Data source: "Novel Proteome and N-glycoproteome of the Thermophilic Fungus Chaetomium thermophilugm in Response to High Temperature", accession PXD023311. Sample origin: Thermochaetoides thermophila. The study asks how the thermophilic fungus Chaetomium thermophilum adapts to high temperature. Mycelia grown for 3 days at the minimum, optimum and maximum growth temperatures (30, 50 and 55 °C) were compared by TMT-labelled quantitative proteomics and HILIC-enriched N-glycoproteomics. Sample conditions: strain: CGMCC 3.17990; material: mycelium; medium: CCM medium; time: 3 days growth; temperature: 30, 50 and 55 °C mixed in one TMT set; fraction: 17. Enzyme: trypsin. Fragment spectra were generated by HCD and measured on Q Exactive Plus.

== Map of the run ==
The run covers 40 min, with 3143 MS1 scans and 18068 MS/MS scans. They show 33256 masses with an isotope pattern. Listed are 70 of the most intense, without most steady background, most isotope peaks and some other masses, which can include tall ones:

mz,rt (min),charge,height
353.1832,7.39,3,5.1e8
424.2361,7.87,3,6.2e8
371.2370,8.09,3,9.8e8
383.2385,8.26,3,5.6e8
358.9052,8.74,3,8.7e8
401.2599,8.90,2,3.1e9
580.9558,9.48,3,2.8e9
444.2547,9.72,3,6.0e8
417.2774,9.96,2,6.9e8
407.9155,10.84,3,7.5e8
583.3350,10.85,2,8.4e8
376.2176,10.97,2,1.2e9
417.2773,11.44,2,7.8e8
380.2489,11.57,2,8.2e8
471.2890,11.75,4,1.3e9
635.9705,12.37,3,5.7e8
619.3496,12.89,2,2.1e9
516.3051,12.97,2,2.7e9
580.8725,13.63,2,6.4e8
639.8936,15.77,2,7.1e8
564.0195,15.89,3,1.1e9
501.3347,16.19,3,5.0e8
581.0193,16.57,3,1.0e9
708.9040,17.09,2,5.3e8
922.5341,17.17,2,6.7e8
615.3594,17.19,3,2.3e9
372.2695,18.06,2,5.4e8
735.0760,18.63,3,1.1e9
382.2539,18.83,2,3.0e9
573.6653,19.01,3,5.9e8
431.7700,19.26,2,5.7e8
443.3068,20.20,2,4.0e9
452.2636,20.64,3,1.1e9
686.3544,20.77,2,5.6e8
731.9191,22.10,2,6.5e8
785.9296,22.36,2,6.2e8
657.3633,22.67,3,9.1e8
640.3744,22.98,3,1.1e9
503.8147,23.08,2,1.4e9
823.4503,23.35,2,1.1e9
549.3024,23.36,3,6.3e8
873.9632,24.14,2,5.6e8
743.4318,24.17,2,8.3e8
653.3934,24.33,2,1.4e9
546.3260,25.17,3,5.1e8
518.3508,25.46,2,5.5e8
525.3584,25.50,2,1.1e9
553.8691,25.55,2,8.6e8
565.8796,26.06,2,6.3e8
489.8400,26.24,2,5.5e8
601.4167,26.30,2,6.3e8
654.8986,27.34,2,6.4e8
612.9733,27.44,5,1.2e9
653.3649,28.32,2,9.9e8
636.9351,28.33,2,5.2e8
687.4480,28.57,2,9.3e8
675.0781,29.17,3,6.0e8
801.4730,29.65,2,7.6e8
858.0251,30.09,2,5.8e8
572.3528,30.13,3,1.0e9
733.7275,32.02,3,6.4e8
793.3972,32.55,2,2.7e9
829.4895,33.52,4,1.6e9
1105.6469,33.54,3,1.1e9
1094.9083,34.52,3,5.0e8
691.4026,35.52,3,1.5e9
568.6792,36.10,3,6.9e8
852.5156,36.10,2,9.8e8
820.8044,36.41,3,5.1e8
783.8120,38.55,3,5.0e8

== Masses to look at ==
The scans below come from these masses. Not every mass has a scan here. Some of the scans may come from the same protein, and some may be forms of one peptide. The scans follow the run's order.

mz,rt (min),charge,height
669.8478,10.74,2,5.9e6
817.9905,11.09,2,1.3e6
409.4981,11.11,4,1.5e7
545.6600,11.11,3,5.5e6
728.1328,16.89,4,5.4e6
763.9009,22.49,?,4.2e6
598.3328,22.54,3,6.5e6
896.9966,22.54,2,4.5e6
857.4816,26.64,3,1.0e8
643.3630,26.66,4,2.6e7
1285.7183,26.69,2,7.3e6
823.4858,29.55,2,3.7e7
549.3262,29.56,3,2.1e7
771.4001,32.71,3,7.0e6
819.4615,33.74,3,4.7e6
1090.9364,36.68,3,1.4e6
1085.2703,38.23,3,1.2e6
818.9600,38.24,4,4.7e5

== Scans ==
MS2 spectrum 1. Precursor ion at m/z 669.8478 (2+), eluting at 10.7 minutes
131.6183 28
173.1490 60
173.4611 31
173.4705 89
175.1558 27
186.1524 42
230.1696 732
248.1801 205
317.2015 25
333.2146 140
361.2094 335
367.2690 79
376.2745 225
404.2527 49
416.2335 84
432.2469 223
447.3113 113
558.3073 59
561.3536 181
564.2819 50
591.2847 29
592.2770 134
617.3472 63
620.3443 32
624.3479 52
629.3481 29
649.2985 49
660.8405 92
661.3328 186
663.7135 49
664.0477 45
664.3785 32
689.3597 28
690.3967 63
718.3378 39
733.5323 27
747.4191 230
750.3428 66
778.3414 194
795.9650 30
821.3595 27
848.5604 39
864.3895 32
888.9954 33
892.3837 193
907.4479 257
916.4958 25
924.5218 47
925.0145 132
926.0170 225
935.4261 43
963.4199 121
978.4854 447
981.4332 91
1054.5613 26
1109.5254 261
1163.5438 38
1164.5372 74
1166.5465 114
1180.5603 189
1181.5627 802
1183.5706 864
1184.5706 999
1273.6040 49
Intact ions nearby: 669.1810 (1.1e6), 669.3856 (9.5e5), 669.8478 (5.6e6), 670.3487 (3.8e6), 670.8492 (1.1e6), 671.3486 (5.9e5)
What each peak is:
230.1696,cleaved tag
333.2146,a1
361.2094,b1
376.2745,y1
404.2527,a2
432.2469,b2
447.3113,y2
561.3536,y3
564.2819,a3
592.2770,b3
649.2985,b4
660.8405,parent-H2O++
661.3328,parent-NH3++
690.3967,y4
747.4191,y5
750.3428,a5
778.3414,b5
864.3895,a6
892.3837,b6
907.4479,y6
935.4261,a7
963.4199,b7
978.4854,y7
Match: [+229.1629]-MAC[+57.0215]GENAK[+229.1629]
Estimated probability: 0.99
Lower-ranked matches: none

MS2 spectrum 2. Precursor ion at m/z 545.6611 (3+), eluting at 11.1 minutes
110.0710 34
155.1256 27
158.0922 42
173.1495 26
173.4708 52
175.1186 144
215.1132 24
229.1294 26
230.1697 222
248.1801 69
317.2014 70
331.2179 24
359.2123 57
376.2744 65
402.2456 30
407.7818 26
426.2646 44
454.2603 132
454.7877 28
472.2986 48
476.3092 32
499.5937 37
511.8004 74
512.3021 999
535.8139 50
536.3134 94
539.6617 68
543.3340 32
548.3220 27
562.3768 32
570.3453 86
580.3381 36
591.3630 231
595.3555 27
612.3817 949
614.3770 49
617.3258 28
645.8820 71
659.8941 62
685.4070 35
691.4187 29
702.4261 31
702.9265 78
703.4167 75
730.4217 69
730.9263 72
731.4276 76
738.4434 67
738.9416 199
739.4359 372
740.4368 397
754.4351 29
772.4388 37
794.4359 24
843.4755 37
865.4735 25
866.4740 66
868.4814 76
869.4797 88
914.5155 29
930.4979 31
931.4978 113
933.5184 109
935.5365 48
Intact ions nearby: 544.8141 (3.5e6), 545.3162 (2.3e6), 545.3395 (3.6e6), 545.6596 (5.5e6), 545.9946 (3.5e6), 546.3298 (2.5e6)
What each peak is:
110.0710,immonium H
158.0922,y1-NH3
175.1186,y1
215.1132,y2-NH3
230.1697,cleaved tag
317.2014,b1
402.2456,y4
426.2646,a2
454.2603,b2
454.7877,b4++
512.3021,b5++
539.6617,parent-H2O+++
570.3453,int(PK[+229.1629]D)
591.3630,y9++
595.3555,y6-NH3
612.3817,y6
645.8820,b8++
659.8941,y10++
702.4261,b9++
730.9263,b10++
731.4276,b10++ 13C
Match: [+229.1629]-SHPK[+229.1629]DPIGIGR
Estimated probability: 0.99
Lower-ranked matches: none

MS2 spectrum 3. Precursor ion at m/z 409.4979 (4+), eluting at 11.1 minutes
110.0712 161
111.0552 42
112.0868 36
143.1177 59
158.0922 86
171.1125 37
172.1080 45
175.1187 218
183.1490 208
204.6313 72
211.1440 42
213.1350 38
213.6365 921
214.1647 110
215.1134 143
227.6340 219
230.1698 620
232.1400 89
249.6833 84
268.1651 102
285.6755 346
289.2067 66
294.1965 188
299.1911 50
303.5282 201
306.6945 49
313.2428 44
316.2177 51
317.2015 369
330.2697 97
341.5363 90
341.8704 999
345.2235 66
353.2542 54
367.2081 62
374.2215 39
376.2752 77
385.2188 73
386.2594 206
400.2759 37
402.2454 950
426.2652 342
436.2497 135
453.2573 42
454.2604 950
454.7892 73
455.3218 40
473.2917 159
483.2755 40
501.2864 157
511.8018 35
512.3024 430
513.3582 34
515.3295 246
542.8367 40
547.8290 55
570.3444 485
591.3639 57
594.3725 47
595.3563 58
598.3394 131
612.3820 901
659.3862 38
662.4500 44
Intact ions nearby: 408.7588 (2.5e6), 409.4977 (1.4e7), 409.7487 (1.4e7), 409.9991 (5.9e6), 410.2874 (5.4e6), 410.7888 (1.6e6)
The same neutral mass as scan 2, in a different charge state and at about the same time. The peaks in common include that scan's b1, b2, b4++, b5++, y1, y4, y6 and y9++.
What each peak is:
110.0712,immonium H
112.0868,immonium R-NH3
143.1177,int(IG-CO)
158.0922,y1-NH3
171.1125,int(IG)
175.1187,y1
183.1490,int(PI-CO)
211.1440,int(PI)
215.1134,y2-NH3
227.6340,b2++
230.1698,cleaved tag
232.1400,y2
268.1651,int(PIG)
289.2067,a1
303.5282,b4+++
306.6945,y6++
317.2015,b1
341.8704,b5+++
345.2235,y3
374.2215,b6+++
385.2188,y4-NH3
402.2454,y4
426.2652,a2
436.2497,b2-H2O
454.2604,b2
454.7892,b4++
473.2917,int(K[+229.1629]D)
512.3024,b5++
515.3295,y5
542.8367,y8++
570.3444,int(PK[+229.1629]D)
591.3639,y9++
595.3563,y6-NH3
612.3820,y6
Match: [+229.1629]-SHPK[+229.1629]DPIGIGR
Estimated probability: 0.99
Lower-ranked matches: none

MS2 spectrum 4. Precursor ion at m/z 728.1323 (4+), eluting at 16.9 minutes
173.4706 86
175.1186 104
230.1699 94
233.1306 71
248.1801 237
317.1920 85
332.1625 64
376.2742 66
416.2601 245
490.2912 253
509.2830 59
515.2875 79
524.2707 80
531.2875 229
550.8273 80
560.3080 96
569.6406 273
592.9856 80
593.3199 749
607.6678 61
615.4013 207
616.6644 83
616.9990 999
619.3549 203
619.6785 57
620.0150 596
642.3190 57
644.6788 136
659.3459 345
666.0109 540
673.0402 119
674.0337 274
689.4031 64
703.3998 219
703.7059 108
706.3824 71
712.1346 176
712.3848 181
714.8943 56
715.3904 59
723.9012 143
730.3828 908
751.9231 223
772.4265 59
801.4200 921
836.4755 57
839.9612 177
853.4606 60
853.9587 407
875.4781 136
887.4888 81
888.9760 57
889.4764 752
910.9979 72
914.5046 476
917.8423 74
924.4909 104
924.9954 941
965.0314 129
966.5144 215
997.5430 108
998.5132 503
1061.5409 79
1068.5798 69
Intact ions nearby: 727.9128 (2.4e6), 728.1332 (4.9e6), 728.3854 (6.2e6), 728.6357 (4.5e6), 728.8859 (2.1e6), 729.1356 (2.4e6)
What each peak is:
175.1186,y1
230.1699,cleaved tag
317.1920,y3
332.1625,int(PYA)
416.2601,y4
515.2875,b10+++
531.2875,y5
569.6406,b11+++
593.3199,b12+++
616.9990,b13+++
642.3190,y6-NH3
659.3459,y6
666.0109,b14+++
703.7059,b15+++
712.1346,parent-CH4SO++++
712.3848,parent-CH4SO++++ 13C
714.8943,b9-H2O++
715.3904,b9-NH3++
723.9012,b9++
730.3828,y7
772.4265,b10++
801.4200,y8
853.9587,b11++
889.4764,b12++
914.5046,y9
924.9954,b13++
997.5430,y10-CH4SO
998.5132,b14++
1061.5409,y10
1068.5798,y11-CH4SO
Match: [+229.1629]-VK[+229.1629]ADRDESSPYAAM[+15.9949]LAAQDVAAR
Estimated probability: 0.99
Lower-ranked matches: none

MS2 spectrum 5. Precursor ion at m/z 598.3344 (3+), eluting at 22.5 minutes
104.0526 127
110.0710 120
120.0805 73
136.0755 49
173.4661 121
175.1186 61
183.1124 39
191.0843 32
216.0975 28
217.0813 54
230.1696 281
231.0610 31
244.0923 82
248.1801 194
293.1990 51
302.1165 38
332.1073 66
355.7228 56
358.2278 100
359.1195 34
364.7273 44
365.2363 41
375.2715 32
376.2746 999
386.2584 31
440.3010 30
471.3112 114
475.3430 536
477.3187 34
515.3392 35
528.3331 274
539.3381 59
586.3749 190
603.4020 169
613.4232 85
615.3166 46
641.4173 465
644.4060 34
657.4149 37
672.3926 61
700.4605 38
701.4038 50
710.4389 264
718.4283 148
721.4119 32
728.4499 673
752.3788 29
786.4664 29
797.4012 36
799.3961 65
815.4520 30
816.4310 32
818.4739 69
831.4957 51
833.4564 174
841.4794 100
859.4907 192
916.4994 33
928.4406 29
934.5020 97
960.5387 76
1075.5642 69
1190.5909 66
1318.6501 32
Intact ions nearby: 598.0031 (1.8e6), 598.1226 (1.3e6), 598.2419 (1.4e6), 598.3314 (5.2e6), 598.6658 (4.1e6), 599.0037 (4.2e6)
What each peak is:
104.0526,immonium M
216.0975,int(DQ-CO)
217.0813,int(TD)
230.1696,cleaved tag
231.0610,int(DD)
244.0923,int(DQ)
332.1073,int(TDD)
358.2278,b1
359.1195,int(DDQ)
376.2746,y1
471.3112,b2
475.3430,y2
528.3331,b3
586.3749,y3-NH3
603.4020,y3
613.4232,a4
641.4173,b4
701.4038,y4-NH3
710.4389,b5-H2O
718.4283,y4
728.4499,b5
815.4520,y5-H2O
816.4310,y5-NH3
831.4957,a6
833.4564,y5
841.4794,b6-H2O
859.4907,b6
916.4994,y6-H2O
934.5020,y6
960.5387,b7
1075.5642,b8
1190.5909,b9
1318.6501,b10
Match: [+229.1629]-QLGLSMTDDQVK[+229.1629]
Estimated probability: 0.99
Lower-ranked matches: none

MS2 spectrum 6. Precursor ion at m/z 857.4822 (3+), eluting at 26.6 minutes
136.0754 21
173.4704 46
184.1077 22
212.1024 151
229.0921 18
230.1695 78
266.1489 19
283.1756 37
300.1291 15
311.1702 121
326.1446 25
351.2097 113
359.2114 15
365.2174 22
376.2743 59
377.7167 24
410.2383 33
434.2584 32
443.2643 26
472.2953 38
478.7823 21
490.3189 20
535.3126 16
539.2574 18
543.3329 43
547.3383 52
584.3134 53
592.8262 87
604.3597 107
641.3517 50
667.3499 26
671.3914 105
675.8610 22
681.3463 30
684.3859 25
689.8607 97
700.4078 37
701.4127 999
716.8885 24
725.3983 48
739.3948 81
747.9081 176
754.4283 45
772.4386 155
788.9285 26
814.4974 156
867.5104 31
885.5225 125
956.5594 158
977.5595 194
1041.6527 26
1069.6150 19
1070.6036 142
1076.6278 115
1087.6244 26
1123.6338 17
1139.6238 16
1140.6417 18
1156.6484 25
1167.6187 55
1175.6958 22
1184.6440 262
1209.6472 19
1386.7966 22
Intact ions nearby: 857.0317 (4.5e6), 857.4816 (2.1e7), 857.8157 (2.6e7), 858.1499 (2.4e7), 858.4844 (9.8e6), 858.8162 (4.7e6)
What each peak is:
136.0754,immonium Y
184.1077,int(NP-CO)
212.1024,int(NP)
229.0921,int(NN)
230.1695,cleaved tag
300.1291,int(ANN)
311.1702,int(PNV)
326.1446,int(NNP)
351.2097,y5++
359.2114,b1
376.2743,y1
410.2383,int(PNVV)
472.2953,b2
490.3189,y2
543.3329,b3
547.3383,y3
604.3597,y4
671.3914,b4
684.3859,y5-NH3
701.4127,y5
754.4283,b5-H2O
772.4386,b5
814.4974,y6
867.5104,b6-H2O
885.5225,b6
956.5594,b7
977.5595,y7
1070.6036,b8
1076.6278,y8
1156.6484,a9
1167.6187,b9-NH3
1175.6958,y9
1184.6440,b9
1386.7966,y11
Match: [+229.1629]-EIAQTLANNPNVVYLPGGNK[+229.1629]
Estimated probability: 0.99
Lower-ranked matches: none

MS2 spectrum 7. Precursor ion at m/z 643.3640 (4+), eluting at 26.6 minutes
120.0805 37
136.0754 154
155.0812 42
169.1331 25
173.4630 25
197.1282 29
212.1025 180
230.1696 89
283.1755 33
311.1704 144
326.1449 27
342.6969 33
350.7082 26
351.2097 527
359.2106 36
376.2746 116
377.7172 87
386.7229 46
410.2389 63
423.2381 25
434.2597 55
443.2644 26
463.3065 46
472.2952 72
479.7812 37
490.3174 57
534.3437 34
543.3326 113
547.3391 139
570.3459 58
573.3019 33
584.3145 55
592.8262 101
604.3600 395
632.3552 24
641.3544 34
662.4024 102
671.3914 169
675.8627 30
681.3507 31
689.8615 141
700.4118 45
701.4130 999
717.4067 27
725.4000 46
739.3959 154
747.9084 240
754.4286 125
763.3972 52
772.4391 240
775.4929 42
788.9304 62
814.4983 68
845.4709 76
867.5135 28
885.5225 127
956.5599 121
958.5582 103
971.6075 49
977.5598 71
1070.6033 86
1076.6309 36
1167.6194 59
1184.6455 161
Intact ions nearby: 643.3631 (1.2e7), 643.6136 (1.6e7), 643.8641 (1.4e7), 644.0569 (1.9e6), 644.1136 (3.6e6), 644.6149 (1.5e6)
Same neutral mass as scan 6, at another charge and at about the same time. Shared peaks include scan 6's y2, y3, y4, y5, y5++, y6, y7 and y8.
What each peak is:
136.0754,immonium Y
155.0812,int(PG)
212.1025,int(NP)
230.1696,cleaved tag
311.1704,int(PNV)
326.1449,int(NNP)
342.6969,y5-NH3++
351.2097,y5++
359.2106,b1
376.2746,y1
410.2389,int(PNVV)
472.2952,b2
490.3174,y2
543.3326,b3
547.3391,y3
573.3019,int(PNVVY)
604.3600,y4
671.3914,b4
701.4130,y5
754.4286,b5-H2O
772.4391,b5
814.4983,y6
867.5135,b6-H2O
885.5225,b6
956.5599,b7
977.5598,y7
1070.6033,b8
1076.6309,y8
1167.6194,b9-NH3
1184.6455,b9
Match: [+229.1629]-EIAQTLANNPNVVYLPGGNK[+229.1629]
Estimated probability: 0.99
Lower-ranked matches: none

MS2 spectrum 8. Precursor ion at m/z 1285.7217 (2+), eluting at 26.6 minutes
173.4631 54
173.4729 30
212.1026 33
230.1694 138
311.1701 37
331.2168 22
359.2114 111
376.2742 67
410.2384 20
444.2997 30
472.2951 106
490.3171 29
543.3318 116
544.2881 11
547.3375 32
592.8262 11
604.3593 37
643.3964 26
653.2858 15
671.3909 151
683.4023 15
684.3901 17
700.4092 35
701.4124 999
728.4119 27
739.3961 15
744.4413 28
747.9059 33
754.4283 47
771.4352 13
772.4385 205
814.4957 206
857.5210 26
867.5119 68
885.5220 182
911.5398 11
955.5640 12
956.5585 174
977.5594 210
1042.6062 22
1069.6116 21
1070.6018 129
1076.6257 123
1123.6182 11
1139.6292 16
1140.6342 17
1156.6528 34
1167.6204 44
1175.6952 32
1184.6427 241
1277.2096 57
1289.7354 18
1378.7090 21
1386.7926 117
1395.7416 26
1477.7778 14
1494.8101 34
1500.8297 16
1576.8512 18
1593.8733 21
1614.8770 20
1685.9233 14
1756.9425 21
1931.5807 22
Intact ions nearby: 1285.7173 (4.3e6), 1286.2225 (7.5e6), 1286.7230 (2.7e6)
The same neutral mass as scan 7, in a different charge state and at about the same time. Shared peaks include that scan's y1, y2, y3, y4, y5, y6, y7 and y8.
What each peak is:
212.1026,int(NP)
230.1694,cleaved tag
311.1701,int(PNV)
331.2168,a1
359.2114,b1
376.2742,y1
410.2384,int(PNVV)
444.2997,a2
472.2951,b2
490.3171,y2
543.3318,b3
547.3375,y3
604.3593,y4
643.3964,a4
671.3909,b4
684.3901,y5-NH3
701.4124,y5
744.4413,a5
754.4283,b5-H2O
772.4385,b5
814.4957,y6
857.5210,a6
867.5119,b6-H2O
885.5220,b6
956.5585,b7
977.5594,y7
1042.6062,a8
1070.6018,b8
1076.6257,y8
1156.6528,a9
1167.6204,b9-NH3
1175.6952,y9
1184.6427,b9
1277.2096,parent-NH3++
1289.7354,y10
1378.7090,b11-NH3
1386.7926,y11
1395.7416,b11
1477.7778,b12-NH3
1494.8101,b12
1500.8297,y12
1576.8512,b13-NH3
1593.8733,b13
1614.8770,y13
1685.9233,y14
1756.9425,b14
Match: [+229.1629]-EIAQTLANNPNVVYLPGGNK[+229.1629]
Estimated probability: 0.99
Lower-ranked matches: none

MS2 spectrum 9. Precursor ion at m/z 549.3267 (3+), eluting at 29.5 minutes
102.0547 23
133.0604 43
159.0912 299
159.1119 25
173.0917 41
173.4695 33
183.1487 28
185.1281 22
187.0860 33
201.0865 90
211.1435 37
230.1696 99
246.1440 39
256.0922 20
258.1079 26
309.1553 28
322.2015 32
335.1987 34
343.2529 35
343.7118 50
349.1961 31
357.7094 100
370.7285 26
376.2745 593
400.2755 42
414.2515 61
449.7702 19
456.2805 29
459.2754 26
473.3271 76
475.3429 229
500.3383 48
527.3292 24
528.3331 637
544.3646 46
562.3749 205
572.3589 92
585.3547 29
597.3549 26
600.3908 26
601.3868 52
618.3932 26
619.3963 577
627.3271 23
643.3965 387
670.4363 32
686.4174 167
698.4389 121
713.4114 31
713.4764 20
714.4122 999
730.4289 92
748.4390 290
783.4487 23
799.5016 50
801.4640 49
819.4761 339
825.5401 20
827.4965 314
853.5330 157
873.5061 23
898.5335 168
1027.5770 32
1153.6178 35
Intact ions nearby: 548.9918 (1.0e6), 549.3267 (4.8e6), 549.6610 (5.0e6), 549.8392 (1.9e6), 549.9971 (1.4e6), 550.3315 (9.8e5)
What each peak is:
102.0547,immonium E
159.0912,immonium W
173.0917,int(AE-CO)
185.1281,int(LA)
201.0865,int(AE)
230.1696,cleaved tag
258.1079,int(AEG)
343.2529,b1
376.2745,y1
400.2755,b2
475.3429,y2
500.3383,a3
528.3331,b3
544.3646,y3-H2O
562.3749,y3
601.3868,y4-H2O
619.3963,y4
686.4174,a4
714.4122,b4
730.4289,y5-H2O
748.4390,y5
799.5016,a5
801.4640,y6-H2O
819.4761,y6
827.4965,b5
898.5335,b6
1027.5770,b7
1153.6178,b9-H2O
Match: [+229.1629]-LGQWLAEGSVK[+229.1629]
Estimated probability: 0.99
Lower-ranked matches: none

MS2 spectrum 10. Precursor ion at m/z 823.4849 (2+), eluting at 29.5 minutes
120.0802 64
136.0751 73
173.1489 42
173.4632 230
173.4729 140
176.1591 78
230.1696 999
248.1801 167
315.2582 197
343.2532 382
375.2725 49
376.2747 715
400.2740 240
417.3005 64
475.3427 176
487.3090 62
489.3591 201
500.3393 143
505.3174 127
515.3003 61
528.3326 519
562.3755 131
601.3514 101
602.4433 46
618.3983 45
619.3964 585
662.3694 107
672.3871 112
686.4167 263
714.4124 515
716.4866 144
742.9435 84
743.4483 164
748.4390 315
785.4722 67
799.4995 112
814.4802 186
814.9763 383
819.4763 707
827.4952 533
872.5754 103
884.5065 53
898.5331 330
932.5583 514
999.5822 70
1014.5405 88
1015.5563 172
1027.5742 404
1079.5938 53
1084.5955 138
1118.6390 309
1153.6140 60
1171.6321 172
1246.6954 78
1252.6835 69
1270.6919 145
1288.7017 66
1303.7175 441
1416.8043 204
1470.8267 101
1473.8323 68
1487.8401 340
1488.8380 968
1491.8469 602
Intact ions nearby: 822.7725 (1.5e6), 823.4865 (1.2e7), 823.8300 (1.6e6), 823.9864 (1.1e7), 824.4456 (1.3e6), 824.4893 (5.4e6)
The same neutral mass as scan 9, in a different charge state and at about the same time. Recurring here: scan 9's b6, b7, y1, y2, y3, y4, y5 and y6.
What each peak is:
230.1696,cleaved tag
315.2582,a1
343.2532,b1
376.2747,y1
400.2740,b2
475.3427,y2
500.3393,a3
528.3326,b3
562.3755,y3
619.3964,y4
686.4167,a4
714.4124,b4
748.4390,y5
799.4995,a5
814.4802,parent-H2O++
814.9763,parent-NH3++
819.4763,y6
827.4952,b5
898.5331,b6
932.5583,y7
999.5822,a7
1027.5742,b7
1084.5955,b8
1118.6390,y8
1153.6140,b9-H2O
1171.6321,b9
1246.6954,y9
1252.6835,b10-H2O
1270.6919,b10
1303.7175,y10
Match: [+229.1629]-LGQWLAEGSVK[+229.1629]
Estimated probability: 0.99
Lower-ranked matches: none

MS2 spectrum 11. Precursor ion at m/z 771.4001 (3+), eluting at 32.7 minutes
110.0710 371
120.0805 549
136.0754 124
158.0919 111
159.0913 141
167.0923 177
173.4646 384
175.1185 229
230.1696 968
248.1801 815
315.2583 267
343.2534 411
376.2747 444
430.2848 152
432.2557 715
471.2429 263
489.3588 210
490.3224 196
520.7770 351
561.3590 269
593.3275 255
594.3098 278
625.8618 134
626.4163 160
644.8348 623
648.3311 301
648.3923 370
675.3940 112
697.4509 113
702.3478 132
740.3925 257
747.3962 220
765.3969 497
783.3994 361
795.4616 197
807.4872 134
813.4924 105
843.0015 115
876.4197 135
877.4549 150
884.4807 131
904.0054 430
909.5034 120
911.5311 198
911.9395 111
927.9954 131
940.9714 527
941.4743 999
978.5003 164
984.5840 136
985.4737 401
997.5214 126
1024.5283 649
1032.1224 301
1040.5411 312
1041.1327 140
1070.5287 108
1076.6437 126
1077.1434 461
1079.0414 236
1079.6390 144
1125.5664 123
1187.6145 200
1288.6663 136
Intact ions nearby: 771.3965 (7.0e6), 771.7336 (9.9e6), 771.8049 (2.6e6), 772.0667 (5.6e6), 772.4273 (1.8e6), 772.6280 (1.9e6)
What each peak is:
110.0710,immonium H
120.0805,immonium F
158.0919,y1-NH3
175.1185,y1
230.1696,cleaved tag
315.2583,a1
343.2534,b1
432.2557,y4
471.2429,y8++
490.3224,b2
520.7770,y9++
561.3590,b3
594.3098,y10++
644.8348,y11++
648.3311,y6
648.3923,b4
702.3478,y12++
747.3962,y7
765.3969,parent-H2O+++
783.3994,b11++
795.4616,b5
876.4197,y15++
909.5034,b6
911.9395,y16++
940.9714,b14++
941.4743,y8
985.4737,y17++
997.5214,b15++
1024.5283,b7
1040.5411,y9
1125.5664,b8
1187.6145,y10
1288.6663,y11
Match: [+229.1629]-IFASFNDTFVH[+57.0215]VTDLSGR
Estimated probability: 0.90
Lower-ranked matches: none

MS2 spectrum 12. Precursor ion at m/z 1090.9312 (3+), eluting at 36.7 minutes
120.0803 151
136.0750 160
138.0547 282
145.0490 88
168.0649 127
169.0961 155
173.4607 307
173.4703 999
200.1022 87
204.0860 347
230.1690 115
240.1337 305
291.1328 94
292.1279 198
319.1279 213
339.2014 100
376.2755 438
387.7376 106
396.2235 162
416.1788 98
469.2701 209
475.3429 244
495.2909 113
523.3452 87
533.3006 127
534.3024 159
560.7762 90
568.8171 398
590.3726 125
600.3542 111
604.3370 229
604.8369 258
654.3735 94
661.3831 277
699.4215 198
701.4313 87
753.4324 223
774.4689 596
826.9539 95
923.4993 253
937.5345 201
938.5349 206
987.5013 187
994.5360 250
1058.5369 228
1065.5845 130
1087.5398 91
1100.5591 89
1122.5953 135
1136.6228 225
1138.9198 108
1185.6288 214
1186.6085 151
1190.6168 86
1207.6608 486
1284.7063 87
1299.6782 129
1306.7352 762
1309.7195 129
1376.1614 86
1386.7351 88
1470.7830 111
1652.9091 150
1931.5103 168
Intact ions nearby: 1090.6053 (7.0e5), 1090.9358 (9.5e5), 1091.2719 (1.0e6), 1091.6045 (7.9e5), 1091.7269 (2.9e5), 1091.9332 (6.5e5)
What each peak is:
120.0803,immonium F
136.0750,immonium Y
230.1690,cleaved tag
240.1337,int(PAA)
339.2014,int(AAVP)
376.2755,y1
396.2235,int(PAAVG)
475.3429,y2
495.2909,int(PAAVGV)
590.3726,y3
661.3831,b4
753.4324,y4
774.4689,b5
923.4993,y6-CH4SO
937.5345,b6
938.5349,b6 13C
987.5013,y6
994.5360,y7-CH4SO
1058.5369,y7
1065.5845,b7
1122.5953,y8-CH4SO
1136.6228,b8
1186.6085,y8
1207.6608,b9
1299.6782,y9
1306.7352,b10
Match: [+229.1629]-GLNFIYQAAVPAAVGVGLLQASM[+15.9949]YDVK[+229.1629] via the M+1 peak
Estimated probability: 0.85
Lower-ranked matches: something unlisted, probability 0.15

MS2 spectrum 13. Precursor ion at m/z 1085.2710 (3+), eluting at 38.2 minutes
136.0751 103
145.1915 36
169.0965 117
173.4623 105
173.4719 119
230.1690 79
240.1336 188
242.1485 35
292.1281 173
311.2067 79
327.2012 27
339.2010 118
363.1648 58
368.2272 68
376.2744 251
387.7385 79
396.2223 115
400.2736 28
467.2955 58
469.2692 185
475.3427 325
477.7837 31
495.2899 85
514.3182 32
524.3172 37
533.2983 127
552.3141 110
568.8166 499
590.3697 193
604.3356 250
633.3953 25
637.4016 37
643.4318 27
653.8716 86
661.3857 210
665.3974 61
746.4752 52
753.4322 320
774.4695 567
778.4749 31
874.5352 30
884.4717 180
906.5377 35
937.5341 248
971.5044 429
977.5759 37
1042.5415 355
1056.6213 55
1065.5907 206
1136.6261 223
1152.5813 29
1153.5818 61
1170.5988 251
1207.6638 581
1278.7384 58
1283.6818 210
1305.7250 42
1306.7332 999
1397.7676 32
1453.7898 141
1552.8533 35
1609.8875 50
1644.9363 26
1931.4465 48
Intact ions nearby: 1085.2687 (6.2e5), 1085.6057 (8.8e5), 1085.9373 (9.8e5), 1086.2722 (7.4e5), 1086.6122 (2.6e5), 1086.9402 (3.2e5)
What each peak is:
136.0751,immonium Y
169.0965,int(PA)
230.1690,cleaved tag
240.1336,int(PAA)
242.1485,int(LQ)
292.1281,int(YQ)
327.2012,int(AVGV)
339.2010,int(AAVP)
363.1648,int(YQA)
376.2744,y1
396.2223,int(PAAVG)
400.2736,b2
475.3427,y2
495.2899,int(PAAVGV)
514.3182,b3
590.3697,y3
633.3953,a4
661.3857,b4
746.4752,a5
753.4322,y4
774.4695,b5
884.4717,y5
937.5341,b6
971.5044,y6
1042.5415,y7
1065.5907,b7
1136.6261,b8
1152.5813,y8-H2O
1153.5818,y8-NH3
1170.5988,y8
1207.6638,b9
1278.7384,a10
1283.6818,y9
1306.7332,b10
1453.7898,y11
1552.8533,y12
1609.8875,y13
1644.9363,b14
Match: [+229.1629]-GLNFIYQAAVPAAVGVGLLQASMYDVK[+229.1629]
Estimated probability: 0.99
Lower-ranked matches: none

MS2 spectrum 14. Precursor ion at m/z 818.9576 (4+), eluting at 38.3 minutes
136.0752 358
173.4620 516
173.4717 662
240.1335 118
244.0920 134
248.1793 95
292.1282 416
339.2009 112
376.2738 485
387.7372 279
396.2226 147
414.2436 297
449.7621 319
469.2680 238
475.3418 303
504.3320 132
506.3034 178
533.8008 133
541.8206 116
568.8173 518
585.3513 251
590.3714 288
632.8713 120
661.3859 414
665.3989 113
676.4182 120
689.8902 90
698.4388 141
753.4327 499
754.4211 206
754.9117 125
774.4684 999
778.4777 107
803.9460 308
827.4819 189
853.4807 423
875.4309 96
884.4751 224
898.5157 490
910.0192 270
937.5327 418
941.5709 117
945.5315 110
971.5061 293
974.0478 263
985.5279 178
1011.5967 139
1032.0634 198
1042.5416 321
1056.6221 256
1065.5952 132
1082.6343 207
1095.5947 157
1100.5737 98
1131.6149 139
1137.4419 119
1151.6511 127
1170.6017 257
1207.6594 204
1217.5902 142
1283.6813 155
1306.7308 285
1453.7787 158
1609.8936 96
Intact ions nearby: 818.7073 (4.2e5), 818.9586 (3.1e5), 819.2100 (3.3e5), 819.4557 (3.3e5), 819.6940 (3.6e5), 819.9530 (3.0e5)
What each peak is:
136.0752,immonium Y
376.2738,y1
475.3418,y2
590.3714,y3
661.3859,b4
689.8902,y10-H2O++
753.4327,y4
774.4684,b5
884.4751,y5
937.5327,b6
971.5061,y6
1032.0634,y18++
1042.5416,y7
1065.5952,b7
1170.6017,y8
1207.6594,b9
1283.6813,y9
1306.7308,b10
1453.7787,y11
1609.8936,y13
Match: [+229.1629]-GLNFIYQAAVP[+15.9949]AAVGVGLLQASMYDVK[+229.1629] via the M+3 peak
Estimated probability: 0.99
Lower-ranked matches: none

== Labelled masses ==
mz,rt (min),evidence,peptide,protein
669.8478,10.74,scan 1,[+229.1629]-MAC[+57.0215]GENAK[+229.1629],Amidohydrolase-related domain-containing protein (G0S318)
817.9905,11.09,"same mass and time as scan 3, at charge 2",[+229.1629]-SHPK[+229.1629]DPIGIGR,Amidohydrolase-related domain-containing protein (G0S318)
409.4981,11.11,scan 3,[+229.1629]-SHPK[+229.1629]DPIGIGR,Amidohydrolase-related domain-containing protein (G0S318)
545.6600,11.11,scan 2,[+229.1629]-SHPK[+229.1629]DPIGIGR,Amidohydrolase-related domain-containing protein (G0S318)
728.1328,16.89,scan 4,[+229.1629]-VK[+229.1629]ADRDESSPYAAM[+15.9949]LAAQDVAAR,40S ribosomal protein S14-like protein (G0SFL1)
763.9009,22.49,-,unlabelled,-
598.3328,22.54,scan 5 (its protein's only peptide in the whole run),[+229.1629]-QLGLSMTDDQVK[+229.1629],homocitrate synthase (G0S969) (rests on one peptide)
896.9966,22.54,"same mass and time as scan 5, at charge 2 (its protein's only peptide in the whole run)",[+229.1629]-QLGLSMTDDQVK[+229.1629],homocitrate synthase (G0S969) (rests on one peptide)
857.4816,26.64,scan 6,[+229.1629]-EIAQTLANNPNVVYLPGGNK[+229.1629],Prohibitin (G0SEE1)
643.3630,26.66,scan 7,[+229.1629]-EIAQTLANNPNVVYLPGGNK[+229.1629],Prohibitin (G0SEE1)
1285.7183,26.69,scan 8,[+229.1629]-EIAQTLANNPNVVYLPGGNK[+229.1629],Prohibitin (G0SEE1)
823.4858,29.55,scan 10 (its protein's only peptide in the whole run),[+229.1629]-LGQWLAEGSVK[+229.1629],Dehydrogenase FUB6 (G0SBA4) (rests on one peptide)
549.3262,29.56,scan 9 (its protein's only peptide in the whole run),[+229.1629]-LGQWLAEGSVK[+229.1629],Dehydrogenase FUB6 (G0SBA4) (rests on one peptide)
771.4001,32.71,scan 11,[+229.1629]-IFASFNDTFVH[+57.0215]VTDLSGR,40S ribosomal protein S14-like protein (G0SFL1)
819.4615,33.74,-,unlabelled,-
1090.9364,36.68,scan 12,[+229.1629]-GLNFIYQAAVPAAVGVGLLQASM[+15.9949]YDVK[+229.1629] via the M+1 peak,Prohibitin (G0SEE1)
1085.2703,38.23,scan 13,[+229.1629]-GLNFIYQAAVPAAVGVGLLQASMYDVK[+229.1629],Prohibitin (G0SEE1)
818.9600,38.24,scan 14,[+229.1629]-GLNFIYQAAVP[+15.9949]AAVGVGLLQASMYDVK[+229.1629] via the M+3 peak,Prohibitin (G0SEE1)

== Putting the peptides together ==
- Scans 1, 2 and 3: 2 peptides of Amidohydrolase-related domain-containing protein (CTHT_0019320, G0S318, Chaetomium thermophilum). These scans cover residues 96-106 and 294-301 of its 984 residues.
- Scans 4 and 11: 2 peptides of 40S ribosomal protein S14-like protein (CTHT_0071230, G0SFL1, Chaetomium thermophilum). These scans cover residues 32-49 and 61-83 of its 150 residues.
- Scans 6, 7, 8, 12, 13 and 14: 2 peptides of Prohibitin (CTHT_0063420, G0SEE1, Chaetomium thermophilum). These scans cover residues 5-31 and 246-265 of its 276 residues.